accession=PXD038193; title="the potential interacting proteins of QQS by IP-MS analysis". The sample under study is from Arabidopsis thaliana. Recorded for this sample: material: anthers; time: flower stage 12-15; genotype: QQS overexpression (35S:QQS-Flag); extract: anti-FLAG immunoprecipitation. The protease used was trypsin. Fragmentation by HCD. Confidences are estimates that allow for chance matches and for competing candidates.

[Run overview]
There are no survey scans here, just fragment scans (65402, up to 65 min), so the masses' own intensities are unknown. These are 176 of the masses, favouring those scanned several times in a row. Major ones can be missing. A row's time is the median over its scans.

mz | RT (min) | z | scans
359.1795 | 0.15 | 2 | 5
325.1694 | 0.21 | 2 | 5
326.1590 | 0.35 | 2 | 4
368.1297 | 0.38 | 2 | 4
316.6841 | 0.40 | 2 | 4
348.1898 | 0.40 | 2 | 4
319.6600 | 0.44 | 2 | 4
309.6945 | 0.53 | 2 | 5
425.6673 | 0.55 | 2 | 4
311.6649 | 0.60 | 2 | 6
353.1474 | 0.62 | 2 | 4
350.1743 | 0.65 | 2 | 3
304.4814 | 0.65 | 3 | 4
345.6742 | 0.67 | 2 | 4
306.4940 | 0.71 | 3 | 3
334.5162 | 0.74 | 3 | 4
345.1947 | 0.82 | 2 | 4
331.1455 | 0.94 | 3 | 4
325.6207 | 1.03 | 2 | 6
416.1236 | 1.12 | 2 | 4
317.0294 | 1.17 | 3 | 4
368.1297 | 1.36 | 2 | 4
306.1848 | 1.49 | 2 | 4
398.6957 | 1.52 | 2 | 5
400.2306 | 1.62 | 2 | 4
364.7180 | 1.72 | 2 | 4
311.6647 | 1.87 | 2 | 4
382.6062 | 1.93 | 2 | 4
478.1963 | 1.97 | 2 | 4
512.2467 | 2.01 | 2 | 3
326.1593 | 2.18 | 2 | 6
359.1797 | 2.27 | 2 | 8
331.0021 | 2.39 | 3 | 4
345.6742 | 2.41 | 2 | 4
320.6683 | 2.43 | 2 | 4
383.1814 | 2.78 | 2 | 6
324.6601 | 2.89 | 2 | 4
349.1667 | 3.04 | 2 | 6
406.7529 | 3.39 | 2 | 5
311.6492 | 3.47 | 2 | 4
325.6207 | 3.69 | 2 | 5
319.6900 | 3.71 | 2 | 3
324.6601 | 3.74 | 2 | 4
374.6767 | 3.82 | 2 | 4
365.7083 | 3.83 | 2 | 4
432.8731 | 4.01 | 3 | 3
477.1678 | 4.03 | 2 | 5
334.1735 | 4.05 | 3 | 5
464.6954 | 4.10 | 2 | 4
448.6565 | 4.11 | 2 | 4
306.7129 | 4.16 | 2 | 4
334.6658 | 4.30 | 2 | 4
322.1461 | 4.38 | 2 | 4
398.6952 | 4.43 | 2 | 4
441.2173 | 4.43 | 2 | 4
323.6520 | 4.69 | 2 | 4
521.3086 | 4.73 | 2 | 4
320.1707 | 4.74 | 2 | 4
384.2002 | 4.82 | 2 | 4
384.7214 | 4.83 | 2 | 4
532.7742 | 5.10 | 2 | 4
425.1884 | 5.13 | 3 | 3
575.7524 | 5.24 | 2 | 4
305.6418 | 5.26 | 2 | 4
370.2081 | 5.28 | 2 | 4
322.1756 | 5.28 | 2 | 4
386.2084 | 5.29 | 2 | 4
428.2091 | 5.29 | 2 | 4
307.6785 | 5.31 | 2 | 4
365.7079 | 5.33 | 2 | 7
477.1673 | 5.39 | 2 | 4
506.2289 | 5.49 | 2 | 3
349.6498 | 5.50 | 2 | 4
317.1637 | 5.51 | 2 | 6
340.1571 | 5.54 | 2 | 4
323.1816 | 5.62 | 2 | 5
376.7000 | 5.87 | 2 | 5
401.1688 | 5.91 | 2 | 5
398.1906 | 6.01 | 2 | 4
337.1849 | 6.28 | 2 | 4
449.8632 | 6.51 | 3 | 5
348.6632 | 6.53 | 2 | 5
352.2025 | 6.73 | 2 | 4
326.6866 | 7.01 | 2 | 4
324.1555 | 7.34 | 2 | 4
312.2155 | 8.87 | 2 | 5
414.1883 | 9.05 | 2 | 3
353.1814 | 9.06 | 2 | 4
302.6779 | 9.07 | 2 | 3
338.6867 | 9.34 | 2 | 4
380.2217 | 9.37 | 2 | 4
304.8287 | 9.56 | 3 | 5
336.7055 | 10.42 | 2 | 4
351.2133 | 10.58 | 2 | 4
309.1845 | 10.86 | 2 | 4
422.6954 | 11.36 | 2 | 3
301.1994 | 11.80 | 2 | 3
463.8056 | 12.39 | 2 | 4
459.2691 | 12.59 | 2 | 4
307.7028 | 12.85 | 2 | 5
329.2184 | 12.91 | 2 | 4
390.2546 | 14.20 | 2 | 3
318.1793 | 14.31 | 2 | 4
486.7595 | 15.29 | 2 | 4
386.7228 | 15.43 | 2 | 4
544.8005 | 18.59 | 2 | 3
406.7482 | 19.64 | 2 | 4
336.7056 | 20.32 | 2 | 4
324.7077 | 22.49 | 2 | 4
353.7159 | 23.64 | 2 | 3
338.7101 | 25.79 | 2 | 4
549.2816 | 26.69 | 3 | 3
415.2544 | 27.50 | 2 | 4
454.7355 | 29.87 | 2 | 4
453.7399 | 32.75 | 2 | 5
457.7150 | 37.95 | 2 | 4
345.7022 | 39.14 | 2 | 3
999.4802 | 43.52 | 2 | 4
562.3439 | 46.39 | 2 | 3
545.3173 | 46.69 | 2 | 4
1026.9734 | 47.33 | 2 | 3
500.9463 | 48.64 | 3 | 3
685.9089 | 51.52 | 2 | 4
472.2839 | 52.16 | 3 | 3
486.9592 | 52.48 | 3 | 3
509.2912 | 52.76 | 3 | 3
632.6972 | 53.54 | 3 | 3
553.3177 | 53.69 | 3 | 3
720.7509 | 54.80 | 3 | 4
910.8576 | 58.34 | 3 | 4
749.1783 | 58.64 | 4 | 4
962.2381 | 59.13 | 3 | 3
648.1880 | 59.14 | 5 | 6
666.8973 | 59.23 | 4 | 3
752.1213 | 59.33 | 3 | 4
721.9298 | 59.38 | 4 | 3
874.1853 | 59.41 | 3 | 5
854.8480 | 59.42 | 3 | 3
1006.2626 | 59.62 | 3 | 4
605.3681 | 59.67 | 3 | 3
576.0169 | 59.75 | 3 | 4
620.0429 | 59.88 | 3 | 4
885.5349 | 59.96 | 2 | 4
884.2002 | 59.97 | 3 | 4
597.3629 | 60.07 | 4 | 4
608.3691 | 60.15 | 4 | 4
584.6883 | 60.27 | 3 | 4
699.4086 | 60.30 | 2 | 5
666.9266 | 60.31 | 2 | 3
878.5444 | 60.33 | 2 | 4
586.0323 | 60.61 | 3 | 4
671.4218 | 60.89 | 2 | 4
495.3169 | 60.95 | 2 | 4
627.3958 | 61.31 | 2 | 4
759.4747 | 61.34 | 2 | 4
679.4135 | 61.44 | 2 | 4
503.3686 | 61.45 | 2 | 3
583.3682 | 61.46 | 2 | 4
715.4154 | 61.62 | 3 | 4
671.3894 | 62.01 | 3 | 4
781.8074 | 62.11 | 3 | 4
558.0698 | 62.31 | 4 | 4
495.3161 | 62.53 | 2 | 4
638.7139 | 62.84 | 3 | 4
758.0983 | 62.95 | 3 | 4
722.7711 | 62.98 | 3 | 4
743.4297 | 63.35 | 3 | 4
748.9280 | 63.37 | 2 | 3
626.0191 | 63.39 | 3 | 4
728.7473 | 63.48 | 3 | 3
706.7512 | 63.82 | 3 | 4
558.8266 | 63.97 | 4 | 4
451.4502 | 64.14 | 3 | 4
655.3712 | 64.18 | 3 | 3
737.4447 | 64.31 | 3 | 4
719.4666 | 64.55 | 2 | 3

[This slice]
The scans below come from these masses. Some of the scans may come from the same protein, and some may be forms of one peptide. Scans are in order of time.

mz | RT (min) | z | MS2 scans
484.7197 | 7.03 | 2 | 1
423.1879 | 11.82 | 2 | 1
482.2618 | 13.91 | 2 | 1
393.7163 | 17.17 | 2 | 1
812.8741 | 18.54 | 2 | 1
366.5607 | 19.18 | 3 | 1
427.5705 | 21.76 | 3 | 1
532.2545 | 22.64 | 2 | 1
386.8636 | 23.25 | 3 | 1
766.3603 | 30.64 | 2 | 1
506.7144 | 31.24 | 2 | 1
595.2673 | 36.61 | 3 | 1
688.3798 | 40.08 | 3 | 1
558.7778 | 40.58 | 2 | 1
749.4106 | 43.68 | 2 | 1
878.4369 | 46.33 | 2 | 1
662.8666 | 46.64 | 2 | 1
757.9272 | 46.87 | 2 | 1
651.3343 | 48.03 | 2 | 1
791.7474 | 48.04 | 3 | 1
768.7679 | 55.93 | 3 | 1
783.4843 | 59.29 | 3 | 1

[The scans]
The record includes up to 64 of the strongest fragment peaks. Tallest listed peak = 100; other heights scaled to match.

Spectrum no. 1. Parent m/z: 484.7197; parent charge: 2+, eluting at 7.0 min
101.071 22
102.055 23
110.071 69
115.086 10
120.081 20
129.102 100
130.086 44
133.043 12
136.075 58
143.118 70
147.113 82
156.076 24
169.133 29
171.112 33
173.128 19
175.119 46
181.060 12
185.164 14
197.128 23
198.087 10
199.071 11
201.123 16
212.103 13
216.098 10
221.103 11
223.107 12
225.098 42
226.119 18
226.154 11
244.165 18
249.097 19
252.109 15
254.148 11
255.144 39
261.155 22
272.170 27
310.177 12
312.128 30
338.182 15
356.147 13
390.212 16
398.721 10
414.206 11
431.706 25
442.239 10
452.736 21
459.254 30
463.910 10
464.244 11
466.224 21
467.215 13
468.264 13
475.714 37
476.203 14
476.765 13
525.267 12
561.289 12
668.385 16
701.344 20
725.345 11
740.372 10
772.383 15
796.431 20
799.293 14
Peptide: QDAENTYK
Certainty: confident
Interpreted peaks: 129.10 y1-18, 147.11 y1, 136.08 immonium Y, 130.09 y1-17, 475.71 precursor-18(2+), 102.06 immonium E, 101.07 a1, 476.20 precursor-17(2+), 525.27 y4, 310.18 y2, 725.35 y6, 216.10 a2

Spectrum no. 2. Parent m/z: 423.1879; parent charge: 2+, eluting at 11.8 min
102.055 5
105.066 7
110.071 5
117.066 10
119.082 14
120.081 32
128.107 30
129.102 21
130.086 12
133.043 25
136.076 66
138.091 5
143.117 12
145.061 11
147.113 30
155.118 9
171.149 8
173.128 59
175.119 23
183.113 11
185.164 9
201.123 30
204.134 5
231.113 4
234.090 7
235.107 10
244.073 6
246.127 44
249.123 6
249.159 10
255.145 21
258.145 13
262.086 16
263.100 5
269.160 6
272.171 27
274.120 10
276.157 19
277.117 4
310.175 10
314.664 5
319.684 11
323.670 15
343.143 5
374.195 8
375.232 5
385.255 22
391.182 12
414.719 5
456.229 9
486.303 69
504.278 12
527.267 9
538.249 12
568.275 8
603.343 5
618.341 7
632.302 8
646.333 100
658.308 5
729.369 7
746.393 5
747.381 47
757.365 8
Peptide: SGYEDFK
Certainty: leaning
Interpreted peaks: 136.08 immonium Y, 120.08 immonium F, 147.11 y1, 129.10 y1-18, 130.09 y1-17, 538.25 y4, 145.06 b2, 117.07 a2, 102.06 immonium E

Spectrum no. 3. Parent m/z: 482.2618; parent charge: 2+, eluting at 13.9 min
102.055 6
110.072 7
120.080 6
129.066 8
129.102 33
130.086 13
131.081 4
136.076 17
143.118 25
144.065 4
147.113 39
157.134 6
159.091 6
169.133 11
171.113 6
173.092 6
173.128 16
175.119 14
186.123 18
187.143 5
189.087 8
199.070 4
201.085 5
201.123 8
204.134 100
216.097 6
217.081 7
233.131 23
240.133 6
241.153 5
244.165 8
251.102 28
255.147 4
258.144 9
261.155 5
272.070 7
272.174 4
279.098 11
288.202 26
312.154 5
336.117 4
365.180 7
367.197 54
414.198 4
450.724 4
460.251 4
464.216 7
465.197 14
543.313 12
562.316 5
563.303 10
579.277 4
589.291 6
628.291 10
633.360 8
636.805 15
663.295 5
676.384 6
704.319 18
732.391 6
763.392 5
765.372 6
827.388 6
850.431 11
Peptide: LSGYPTTPK
Certainty: confident
Interpreted peaks: 147.11 y1, 129.10 y1-18, 136.08 immonium Y, 173.13 a2, 130.09 y1-17, 543.31 y5, 850.43 y8, 258.14 b3, 244.17 y2, 201.12 b2, 240.13 b3-18, 763.39 y7

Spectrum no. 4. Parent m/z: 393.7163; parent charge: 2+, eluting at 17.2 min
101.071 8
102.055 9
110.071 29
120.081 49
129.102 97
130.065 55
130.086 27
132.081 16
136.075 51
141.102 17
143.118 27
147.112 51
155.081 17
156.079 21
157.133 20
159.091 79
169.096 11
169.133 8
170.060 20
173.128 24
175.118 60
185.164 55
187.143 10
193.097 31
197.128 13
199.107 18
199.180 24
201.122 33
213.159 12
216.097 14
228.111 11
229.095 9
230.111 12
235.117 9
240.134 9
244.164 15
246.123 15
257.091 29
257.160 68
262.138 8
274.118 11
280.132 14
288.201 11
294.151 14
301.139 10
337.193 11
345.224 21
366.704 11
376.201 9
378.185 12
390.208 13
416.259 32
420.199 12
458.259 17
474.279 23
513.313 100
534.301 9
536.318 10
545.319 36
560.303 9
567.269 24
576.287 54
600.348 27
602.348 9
Peptide: WSPAAVR
Certainty: confident
Interpreted peaks: 513.31 y5, 159.09 immonium W, 257.16 y5(2+), 175.12 y1, 416.26 y4, 600.35 y6, 345.22 y3, 246.12 a2, 274.12 b2, 240.13 internal PAA

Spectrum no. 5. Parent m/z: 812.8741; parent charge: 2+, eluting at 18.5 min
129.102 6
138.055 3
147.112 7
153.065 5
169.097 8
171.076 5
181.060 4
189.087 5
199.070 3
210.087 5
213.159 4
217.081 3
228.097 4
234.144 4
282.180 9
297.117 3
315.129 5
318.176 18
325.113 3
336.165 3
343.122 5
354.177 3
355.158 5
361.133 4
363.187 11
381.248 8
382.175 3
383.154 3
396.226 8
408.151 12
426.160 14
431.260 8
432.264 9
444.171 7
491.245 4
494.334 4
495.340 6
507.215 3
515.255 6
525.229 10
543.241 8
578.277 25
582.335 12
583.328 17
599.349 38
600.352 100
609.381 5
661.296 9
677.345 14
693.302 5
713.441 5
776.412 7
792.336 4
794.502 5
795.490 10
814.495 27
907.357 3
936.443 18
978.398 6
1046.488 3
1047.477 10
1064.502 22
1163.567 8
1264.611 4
Peptide: ESGSTVQC[Carbamidomethyl]VVSQSEK
Certainty: confident
Interpreted peaks: 578.28 y5, 1064.50 y9, 936.44 y8, 677.35 y6, 363.19 y3, 1047.48 b10, 1163.57 y10, 543.24 b6-18, 776.41 y7, 444.17 b5-18, 147.11 y1, 129.10 y1-18, 343.12 b4-18, 189.09 a2, 491.25 y4, 1264.61 y11, 361.13 b4, 217.08 b2, 199.07 b2-18, 1046.49 y9-18

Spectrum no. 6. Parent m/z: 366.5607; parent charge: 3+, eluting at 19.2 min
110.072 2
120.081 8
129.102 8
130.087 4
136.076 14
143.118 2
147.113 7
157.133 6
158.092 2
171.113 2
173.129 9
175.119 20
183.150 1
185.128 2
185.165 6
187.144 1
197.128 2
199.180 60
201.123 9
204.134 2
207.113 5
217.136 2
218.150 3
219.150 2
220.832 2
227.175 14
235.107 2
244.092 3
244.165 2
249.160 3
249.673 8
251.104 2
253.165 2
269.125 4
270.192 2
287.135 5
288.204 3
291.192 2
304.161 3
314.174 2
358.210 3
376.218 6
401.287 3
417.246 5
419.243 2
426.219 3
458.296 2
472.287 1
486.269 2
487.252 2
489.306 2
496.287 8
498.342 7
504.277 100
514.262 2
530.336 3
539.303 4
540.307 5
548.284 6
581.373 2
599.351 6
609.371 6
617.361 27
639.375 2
Peptide: IRPELLGTAK
Certainty: confident
Interpreted peaks: 175.12 b3-18(2+), 201.12 y2-17, 496.29 b4, 129.10 y1-18, 147.11 y1, 609.37 b5, 376.22 y4, 130.09 y1-17, 218.15 y2, 358.21 y4-18, 253.17 b2-17, 489.31 y5, 581.37 a5, 270.19 b2

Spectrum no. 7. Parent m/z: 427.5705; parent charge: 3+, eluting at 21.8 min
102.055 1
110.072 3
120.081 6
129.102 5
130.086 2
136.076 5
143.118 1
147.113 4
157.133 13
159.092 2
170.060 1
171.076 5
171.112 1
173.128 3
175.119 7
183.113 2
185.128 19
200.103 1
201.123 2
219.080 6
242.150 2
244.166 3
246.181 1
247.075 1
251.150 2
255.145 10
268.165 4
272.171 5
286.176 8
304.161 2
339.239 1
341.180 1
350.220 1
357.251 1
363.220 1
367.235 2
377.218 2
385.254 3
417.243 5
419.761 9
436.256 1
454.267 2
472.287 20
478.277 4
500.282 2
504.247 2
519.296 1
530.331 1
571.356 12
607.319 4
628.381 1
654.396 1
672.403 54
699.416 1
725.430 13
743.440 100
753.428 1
Peptide: IHVQSDAILER
Certainty: fairly confident
Interpreted peaks: 175.12 y1, 417.24 y3, 478.28 b4, 110.07 immonium H, 251.15 b2, 304.16 y2, 102.06 immonium E, 530.33 y4, 350.22 b3

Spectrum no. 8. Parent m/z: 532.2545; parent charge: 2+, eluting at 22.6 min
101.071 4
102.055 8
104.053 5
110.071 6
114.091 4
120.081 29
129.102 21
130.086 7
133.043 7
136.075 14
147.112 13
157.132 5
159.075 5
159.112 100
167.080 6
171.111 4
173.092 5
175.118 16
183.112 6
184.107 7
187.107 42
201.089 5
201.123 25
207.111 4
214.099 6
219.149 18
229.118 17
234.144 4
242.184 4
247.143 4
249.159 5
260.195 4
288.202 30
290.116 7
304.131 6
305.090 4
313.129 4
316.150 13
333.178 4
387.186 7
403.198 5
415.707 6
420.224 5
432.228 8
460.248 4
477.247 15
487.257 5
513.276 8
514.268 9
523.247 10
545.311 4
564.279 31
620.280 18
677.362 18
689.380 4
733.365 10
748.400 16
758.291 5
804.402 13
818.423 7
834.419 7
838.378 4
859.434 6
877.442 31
Peptide: QMAIC[Carbamidomethyl]GDLR
Certainty: confident
Interpreted peaks: 288.20 y2, 620.28 y5, 175.12 y1, 804.40 y7, 523.25 precursor-18(2+), 733.37 y6, 133.04 immonium C(cam), 104.05 immonium M, 758.29 b7-18, 101.07 a1, 460.25 y4, 313.13 b3-18

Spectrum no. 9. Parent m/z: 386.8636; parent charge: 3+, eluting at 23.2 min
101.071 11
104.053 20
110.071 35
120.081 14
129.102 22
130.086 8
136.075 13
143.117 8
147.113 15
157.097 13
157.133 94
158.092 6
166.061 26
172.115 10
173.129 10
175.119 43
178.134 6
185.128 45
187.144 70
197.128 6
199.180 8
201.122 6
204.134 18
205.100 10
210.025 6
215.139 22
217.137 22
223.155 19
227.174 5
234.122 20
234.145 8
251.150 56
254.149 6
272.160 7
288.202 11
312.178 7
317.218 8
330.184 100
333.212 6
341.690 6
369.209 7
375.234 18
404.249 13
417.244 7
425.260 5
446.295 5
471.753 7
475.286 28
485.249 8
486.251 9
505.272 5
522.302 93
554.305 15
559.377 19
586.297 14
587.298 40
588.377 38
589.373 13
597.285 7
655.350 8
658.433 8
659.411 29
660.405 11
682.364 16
Peptide: MLTMQELHR
Certainty: fairly confident
Interpreted peaks: 175.12 y1, 110.07 immonium H, 217.14 a2, 104.05 immonium M, 682.36 y5, 554.31 y4, 101.07 immonium Q, 312.18 y2, 158.09 y1-17, 425.26 y3

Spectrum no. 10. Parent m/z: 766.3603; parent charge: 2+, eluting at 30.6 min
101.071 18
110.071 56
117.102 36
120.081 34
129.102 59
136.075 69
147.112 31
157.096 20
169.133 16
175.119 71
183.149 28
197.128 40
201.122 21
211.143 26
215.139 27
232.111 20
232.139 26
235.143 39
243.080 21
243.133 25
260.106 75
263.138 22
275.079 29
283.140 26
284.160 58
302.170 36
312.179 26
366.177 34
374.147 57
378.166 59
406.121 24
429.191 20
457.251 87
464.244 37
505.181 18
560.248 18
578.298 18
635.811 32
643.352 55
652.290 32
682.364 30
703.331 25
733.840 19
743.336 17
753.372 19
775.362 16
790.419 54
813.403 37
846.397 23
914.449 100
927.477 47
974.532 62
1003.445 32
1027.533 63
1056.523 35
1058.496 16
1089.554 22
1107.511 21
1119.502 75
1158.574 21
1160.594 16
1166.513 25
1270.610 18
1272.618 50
Against scan 9, this peptide measures about 373.14 Da heavier. Recurring here: scan 9's y1, y2 and y5.
Peptide: VC[Carbamidomethyl]NMLTMQELHR
Certainty: confident
Interpreted peaks: 914.45 y7, 260.11 b2, 175.12 y1, 1027.53 y8, 374.15 b3, 110.07 immonium H, 1272.62 y10, 813.40 y6, 682.36 y5, 312.18 y2, 406.12 internal C[Carbamidomethyl]NM, 1158.57 y9, 232.11 a2, 101.07 immonium Q
Likely co-fragmented peptide: YVDVEHFSVPQGR [z=2] - 232.14 y2, 263.14 b2, 378.17 b3, 457.25 y4, 643.35 y6, 743.34 b6, 790.42 y7, 927.48 y8, 1056.52 y9, 1270.61 y11

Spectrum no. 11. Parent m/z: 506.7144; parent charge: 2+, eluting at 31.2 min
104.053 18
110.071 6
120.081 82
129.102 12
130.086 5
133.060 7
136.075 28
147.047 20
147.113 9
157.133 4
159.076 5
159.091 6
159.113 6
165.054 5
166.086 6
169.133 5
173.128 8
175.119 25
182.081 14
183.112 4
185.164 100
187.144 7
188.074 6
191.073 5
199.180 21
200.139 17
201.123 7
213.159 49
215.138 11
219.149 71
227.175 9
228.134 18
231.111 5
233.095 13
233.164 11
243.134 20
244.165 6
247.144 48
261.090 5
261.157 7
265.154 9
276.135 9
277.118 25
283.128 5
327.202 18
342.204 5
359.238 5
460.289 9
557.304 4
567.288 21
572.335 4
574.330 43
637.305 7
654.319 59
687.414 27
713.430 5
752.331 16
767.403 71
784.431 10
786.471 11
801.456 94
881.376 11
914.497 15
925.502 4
Peptide: MEDEWFR
Certainty: fairly confident
Interpreted peaks: 120.08 immonium F, 175.12 y1, 104.05 immonium M, 752.33 y5, 233.10 a2, 881.38 y6, 637.31 y4, 159.09 immonium W, 261.09 b2

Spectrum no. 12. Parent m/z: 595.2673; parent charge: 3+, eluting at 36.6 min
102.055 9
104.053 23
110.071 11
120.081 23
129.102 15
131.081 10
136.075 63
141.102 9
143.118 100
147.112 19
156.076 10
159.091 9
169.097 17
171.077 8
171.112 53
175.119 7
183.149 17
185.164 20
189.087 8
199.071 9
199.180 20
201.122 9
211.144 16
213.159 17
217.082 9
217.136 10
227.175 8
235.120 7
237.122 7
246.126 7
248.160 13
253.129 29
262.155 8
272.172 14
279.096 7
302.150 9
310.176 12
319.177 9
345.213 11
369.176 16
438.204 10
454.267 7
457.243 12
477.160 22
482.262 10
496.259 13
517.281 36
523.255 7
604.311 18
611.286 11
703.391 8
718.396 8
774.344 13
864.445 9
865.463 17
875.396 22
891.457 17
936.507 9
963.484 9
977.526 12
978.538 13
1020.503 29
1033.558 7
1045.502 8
Peptide: ESYDMLGITYDSHPR
Certainty: confident
Interpreted peaks: 136.08 immonium Y, 104.05 immonium M, 477.16 b4-18, 875.40 y7, 272.17 y2, 774.34 y6, 496.26 y4, 110.07 immonium H, 611.29 y5, 438.20 y7(2+), 102.06 a1, 302.15 internal MLG, 217.08 b2, 199.07 b2-18, 1045.50 y9, 189.09 a2, 523.26 y9(2+), 175.12 y1

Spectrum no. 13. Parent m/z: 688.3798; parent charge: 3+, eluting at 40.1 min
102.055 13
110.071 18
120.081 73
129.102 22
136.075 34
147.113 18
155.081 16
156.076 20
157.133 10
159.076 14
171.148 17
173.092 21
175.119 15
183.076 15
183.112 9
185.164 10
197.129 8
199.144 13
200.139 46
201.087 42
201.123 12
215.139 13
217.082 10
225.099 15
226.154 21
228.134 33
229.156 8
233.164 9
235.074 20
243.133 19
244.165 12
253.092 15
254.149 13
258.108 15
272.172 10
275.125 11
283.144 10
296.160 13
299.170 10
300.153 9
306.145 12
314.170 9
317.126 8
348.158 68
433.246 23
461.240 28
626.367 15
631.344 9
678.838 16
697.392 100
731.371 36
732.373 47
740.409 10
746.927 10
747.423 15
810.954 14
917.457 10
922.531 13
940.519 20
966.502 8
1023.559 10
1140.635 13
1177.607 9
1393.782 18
Peptide: EALEGAVPGVTVSLNPEKPR
Certainty: confident
Interpreted peaks: 697.39 y13(2+), 201.09 b2, 228.13 internal GAV, 173.09 a2, 940.52 y8, 1393.78 y13, 258.11 internal EGA, 175.12 y1, 183.08 b2-18, 626.37 y5, 747.42 y14(2+) M+1, 810.95 y16(2+), 296.16 b3-18, 102.06 a1, 1140.64 y10, 254.15 internal VPG, 746.93 y14(2+), 272.17 y2, 740.41 y6, 314.17 b3, 300.15 internal LEG

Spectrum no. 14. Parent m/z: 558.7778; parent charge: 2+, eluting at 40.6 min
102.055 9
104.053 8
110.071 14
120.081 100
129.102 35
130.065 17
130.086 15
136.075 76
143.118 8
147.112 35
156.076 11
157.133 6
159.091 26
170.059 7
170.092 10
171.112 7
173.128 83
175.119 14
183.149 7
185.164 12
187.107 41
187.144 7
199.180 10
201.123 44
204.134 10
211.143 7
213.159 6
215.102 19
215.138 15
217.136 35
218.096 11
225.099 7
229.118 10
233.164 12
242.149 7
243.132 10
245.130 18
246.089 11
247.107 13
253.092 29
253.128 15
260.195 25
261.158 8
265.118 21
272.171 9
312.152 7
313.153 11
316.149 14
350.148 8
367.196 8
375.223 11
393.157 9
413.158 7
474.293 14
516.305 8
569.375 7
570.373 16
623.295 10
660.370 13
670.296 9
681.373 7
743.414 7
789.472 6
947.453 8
Peptide: EYYWVDIK as its M+1 isotope
Certainty: fairly confident
Interpreted peaks: 136.08 immonium Y, 147.11 y1, 129.10 y1-18, 159.09 immonium W, 260.20 y2, 265.12 a2, 130.09 y1-17, 474.29 y4, 660.37 y5, 375.22 y3, 102.06 a1

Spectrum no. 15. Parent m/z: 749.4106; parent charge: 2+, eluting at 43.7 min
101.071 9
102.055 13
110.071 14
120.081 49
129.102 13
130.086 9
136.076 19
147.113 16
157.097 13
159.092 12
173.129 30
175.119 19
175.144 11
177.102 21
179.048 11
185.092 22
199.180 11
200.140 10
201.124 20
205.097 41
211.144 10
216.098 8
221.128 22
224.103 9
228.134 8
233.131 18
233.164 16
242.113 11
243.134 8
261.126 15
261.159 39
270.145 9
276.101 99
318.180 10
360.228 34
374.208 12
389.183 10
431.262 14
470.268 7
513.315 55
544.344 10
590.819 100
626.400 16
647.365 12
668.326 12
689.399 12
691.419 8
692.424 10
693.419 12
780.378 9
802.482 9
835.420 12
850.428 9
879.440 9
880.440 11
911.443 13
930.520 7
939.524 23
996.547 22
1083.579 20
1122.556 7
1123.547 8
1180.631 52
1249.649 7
Peptide: GFLPSGPSEIPIQR
Certainty: confident
Interpreted peaks: 590.82 y11(2+), 513.32 y4, 1180.63 y11, 120.08 immonium F, 205.10 b2, 939.52 y8, 996.55 y9, 177.10 a2, 1083.58 y10, 175.12 y1, 626.40 y5, 102.06 immonium E, 647.37 y12(2+), 242.11 internal PSG, 318.18 b3, 101.07 immonium Q, 224.10 internal PSG-18, 470.27 y8(2+)

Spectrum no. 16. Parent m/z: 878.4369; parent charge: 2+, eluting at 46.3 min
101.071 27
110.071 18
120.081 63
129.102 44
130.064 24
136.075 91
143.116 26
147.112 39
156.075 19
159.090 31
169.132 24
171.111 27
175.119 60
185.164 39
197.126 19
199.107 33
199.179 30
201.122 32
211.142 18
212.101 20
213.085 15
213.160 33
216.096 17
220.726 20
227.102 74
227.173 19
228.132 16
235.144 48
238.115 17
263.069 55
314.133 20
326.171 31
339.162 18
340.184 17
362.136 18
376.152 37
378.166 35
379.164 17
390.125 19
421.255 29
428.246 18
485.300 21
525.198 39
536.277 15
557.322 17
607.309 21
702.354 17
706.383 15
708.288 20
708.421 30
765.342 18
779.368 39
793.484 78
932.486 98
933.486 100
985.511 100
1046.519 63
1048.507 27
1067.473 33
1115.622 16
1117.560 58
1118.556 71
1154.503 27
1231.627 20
Peptide: not identified

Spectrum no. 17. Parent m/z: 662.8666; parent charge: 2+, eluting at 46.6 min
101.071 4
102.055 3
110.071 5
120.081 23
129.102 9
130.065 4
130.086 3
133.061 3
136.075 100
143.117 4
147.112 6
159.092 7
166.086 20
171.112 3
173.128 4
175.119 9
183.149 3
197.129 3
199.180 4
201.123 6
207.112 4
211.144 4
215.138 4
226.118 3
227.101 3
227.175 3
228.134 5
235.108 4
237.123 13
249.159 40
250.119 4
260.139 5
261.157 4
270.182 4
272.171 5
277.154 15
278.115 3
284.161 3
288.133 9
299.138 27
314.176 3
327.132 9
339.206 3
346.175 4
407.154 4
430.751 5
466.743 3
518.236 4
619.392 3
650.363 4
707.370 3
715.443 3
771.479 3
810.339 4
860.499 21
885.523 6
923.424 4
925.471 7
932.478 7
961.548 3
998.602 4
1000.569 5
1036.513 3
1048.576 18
Peptide: YYLNGVVAAIGGK
Certainty: leaning
Could also be: YLSTPLFQSIR, doubtful
Interpreted peaks under the best match: 136.08 immonium Y, 299.14 a2, 129.10 y1-18, 327.13 b2, 885.52 y10, 147.11 y1, 228.13 internal IGG, 270.18 internal VVA, 261.16 y3, 998.60 y11, 771.48 y9, 130.09 y1-17

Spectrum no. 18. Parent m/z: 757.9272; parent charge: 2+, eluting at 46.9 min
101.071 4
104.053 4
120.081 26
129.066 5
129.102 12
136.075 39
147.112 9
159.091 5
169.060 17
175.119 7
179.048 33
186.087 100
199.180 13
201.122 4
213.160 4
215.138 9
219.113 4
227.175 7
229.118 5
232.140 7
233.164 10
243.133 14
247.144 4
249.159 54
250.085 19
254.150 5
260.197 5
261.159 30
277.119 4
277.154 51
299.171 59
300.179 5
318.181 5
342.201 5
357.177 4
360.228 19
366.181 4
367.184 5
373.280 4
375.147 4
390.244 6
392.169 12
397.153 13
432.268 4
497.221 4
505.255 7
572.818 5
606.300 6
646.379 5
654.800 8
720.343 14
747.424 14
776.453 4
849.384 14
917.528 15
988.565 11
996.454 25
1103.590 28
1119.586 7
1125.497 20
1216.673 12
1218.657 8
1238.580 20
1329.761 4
Peptide: GQLIDAGITSADILK
Certainty: confident
Interpreted peaks: 186.09 b2, 299.17 b3, 1103.59 y11, 169.06 b2-17, 917.53 y9, 747.42 y7, 1216.67 y12, 129.10 y1-18, 988.57 y10, 147.11 y1, 646.38 y6, 342.20 internal LID, 260.20 y2, 375.15 internal TSAD, 373.28 y3, 1329.76 y13, 357.18 internal IDAG, 101.07 immonium Q

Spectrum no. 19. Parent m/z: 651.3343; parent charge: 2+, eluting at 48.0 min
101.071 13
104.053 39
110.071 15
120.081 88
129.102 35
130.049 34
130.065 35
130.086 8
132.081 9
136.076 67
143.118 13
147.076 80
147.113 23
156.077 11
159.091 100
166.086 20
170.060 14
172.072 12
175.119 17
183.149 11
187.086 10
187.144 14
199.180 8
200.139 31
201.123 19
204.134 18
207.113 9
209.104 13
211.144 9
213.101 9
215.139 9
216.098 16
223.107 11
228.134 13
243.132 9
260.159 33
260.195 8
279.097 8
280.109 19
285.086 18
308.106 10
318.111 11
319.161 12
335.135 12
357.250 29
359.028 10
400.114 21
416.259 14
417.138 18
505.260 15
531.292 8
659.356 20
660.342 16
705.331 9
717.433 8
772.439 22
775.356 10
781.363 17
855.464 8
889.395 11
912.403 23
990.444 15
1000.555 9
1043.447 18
Peptide: WDDIIGNMPLK
Certainty: leaning
Could also be: WDDLVANMPLK, doubtful
Interpreted peaks under the best match: 159.09 immonium W, 104.05 immonium M, 129.10 y1-18, 357.25 y3, 147.11 y1, 772.44 y7, 659.36 y6, 417.14 b3, 1000.56 y9, 260.20 y2, 130.09 y1-17

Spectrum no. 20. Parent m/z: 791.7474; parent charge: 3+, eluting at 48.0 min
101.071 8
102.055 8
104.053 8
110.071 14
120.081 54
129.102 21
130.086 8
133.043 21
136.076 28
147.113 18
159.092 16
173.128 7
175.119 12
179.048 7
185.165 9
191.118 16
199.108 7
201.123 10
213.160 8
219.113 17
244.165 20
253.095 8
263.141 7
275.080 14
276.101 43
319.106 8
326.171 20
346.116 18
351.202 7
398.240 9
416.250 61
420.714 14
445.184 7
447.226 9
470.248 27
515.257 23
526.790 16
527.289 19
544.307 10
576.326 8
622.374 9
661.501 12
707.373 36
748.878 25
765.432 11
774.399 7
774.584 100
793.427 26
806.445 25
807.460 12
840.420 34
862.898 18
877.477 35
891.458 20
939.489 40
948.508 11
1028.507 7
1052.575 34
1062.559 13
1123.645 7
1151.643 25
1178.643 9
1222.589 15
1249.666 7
Peptide: RTEQPLDVLVC[Carbamidomethyl]NAAVYQPTAK
Certainty: confident
Interpreted peaks: 416.25 y4, 939.49 b8, 707.37 y6, 877.48 y8, 840.42 b7, 1052.58 b9, 136.08 immonium Y, 470.25 b8(2+), 806.45 y7, 748.88 b13(2+), 1151.64 b10, 515.26 b4, 129.10 y1-18, 133.04 immonium C(cam), 326.17 internal PLD, 527.29 b9(2+) M+1, 147.11 y1, 346.12 internal C[Carbamidomethyl]NA, 526.79 b9(2+), 1222.59 y11, 275.08 internal C[Carbamidomethyl]N, 420.71 b7(2+), 1062.56 y10, 948.51 y9, 544.31 y5, 201.12 y2-17, 185.17 internal VL-28, 398.24 y4-18, 102.06 immonium E, 101.07 immonium Q, 213.16 internal VL, 576.33 b10(2+), 130.09 y1-17, 1123.65 a10, 263.14 internal VY, 445.18 internal VC[Carbamidomethyl]NA, 199.11 internal PT

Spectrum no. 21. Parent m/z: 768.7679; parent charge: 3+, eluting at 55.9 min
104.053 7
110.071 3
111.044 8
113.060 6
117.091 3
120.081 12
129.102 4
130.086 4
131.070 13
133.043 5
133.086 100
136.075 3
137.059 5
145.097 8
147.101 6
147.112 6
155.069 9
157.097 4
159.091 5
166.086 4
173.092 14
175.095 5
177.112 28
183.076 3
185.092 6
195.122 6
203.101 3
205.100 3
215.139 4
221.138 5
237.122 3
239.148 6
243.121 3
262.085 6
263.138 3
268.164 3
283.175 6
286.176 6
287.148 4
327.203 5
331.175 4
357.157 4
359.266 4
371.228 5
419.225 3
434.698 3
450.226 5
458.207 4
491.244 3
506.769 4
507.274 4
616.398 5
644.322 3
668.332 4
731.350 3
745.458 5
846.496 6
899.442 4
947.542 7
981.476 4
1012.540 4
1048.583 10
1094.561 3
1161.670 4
Peptide: TALTDAASVSLLLTTTEASVLVK
Certainty: confident
Interpreted peaks: 173.09 b2, 1048.58 y10, 145.10 a2, 947.54 y9, 846.50 y8, 147.11 y1, 286.18 b3, 371.23 internal ASVL, 616.40 y6, 745.46 y7, 1161.67 y11, 899.44 b10-18, 130.09 y1-17, 359.27 y3, 129.10 y1-18, 1012.54 b11-18, 644.32 b7, 268.16 b3-18, 731.35 b8

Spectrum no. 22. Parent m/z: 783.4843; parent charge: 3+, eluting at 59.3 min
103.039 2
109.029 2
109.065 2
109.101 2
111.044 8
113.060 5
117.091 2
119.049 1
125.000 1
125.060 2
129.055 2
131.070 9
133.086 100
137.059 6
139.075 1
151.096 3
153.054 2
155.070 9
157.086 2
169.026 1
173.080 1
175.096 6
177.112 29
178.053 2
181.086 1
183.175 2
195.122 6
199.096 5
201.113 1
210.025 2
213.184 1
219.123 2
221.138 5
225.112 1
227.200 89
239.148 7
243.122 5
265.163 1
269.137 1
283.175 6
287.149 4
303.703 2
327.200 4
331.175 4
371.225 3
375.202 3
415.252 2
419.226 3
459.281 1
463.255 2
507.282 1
Peptide: no peptide assigned

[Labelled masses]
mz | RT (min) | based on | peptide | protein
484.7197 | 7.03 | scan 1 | QDAENTYK | TOM20-3
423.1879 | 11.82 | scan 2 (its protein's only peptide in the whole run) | SGYEDFK (uncertain) | MET1, if the peptide is right (rests on one peptide)
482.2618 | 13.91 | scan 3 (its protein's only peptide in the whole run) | LSGYPTTPK | COP9 signalosome complex subunit 3 (A0A7G2FEI6) (rests on one peptide)
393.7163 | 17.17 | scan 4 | WSPAAVR | SBT3.13
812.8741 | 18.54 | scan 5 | ESGSTVQC[Carbamidomethyl]VVSQSEK | IBI1
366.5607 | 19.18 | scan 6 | IRPELLGTAK | At3g13860
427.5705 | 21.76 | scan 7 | IHVQSDAILER | INVA
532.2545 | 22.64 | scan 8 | QMAIC[Carbamidomethyl]GDLR | IBI1
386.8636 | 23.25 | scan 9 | MLTMQELHR | PORC
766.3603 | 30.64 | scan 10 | VC[Carbamidomethyl]NMLTMQELHR | PORC
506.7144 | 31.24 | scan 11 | MEDEWFR | EIF(ISO)4G2
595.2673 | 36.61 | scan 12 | ESYDMLGITYDSHPR | ndhJ
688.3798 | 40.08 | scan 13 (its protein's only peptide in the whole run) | EALEGAVPGVTVSLNPEKPR | Selenium binding protein (Q8W465) (rests on one peptide)
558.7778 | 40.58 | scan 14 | EYYWVDIK as its M+1 isotope | INVA (or a close relative)
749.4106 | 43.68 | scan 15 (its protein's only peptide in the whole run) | GFLPSGPSEIPIQR | UGT80A2 (rests on one peptide)
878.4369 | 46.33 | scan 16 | unassigned | -
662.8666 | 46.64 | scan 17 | YYLNGVVAAIGGK (uncertain) | SBT3.13, if the peptide is right
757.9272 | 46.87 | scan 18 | GQLIDAGITSADILK | EIF(ISO)4G2
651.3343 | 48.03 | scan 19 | WDDIIGNMPLK (uncertain) | INVA, if the peptide is right
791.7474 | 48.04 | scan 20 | RTEQPLDVLVC[Carbamidomethyl]NAAVYQPTAK | PORC
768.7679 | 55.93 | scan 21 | TALTDAASVSLLLTTTEASVLVK | At3g13860
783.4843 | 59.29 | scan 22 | unassigned | -

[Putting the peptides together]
- Scans 5 and 8: 2 peptides of Aspartate--tRNA ligase 2, cytoplasmic (IBI1, Q9M084). These scans cover residues 133-147 and 312-320 of its 558 residues.
- Scans 6 and 21: 2 peptides of Chaperonin CPN60-like 2, mitochondrial (At3g13860, Q93ZM7). These scans cover residues 342-351 and 533-555 of its 572 residues.
- Scans 7 and 14: 2 peptides of Alkaline/neutral invertase A, mitochondrial (INVA, Q9FXA8). These scans cover residues 96-106 and 366-373 of its 616 residues. 1 of the peptides could also come from a close relative. Scan 19 may belong here too.
- Scans 9, 10 and 20: 3 peptides of Protochlorophyllide reductase C, chloroplastic (PORC, O48741). These scans cover residues 163-183 and 281-292 of its 401 residues.
- Scans 11 and 18: 2 peptides of Eukaryotic translation initiation factor isoform 4G-2 (EIF(ISO)4G2, O82233). These scans cover residues 195-209 and 706-712 of its 747 residues.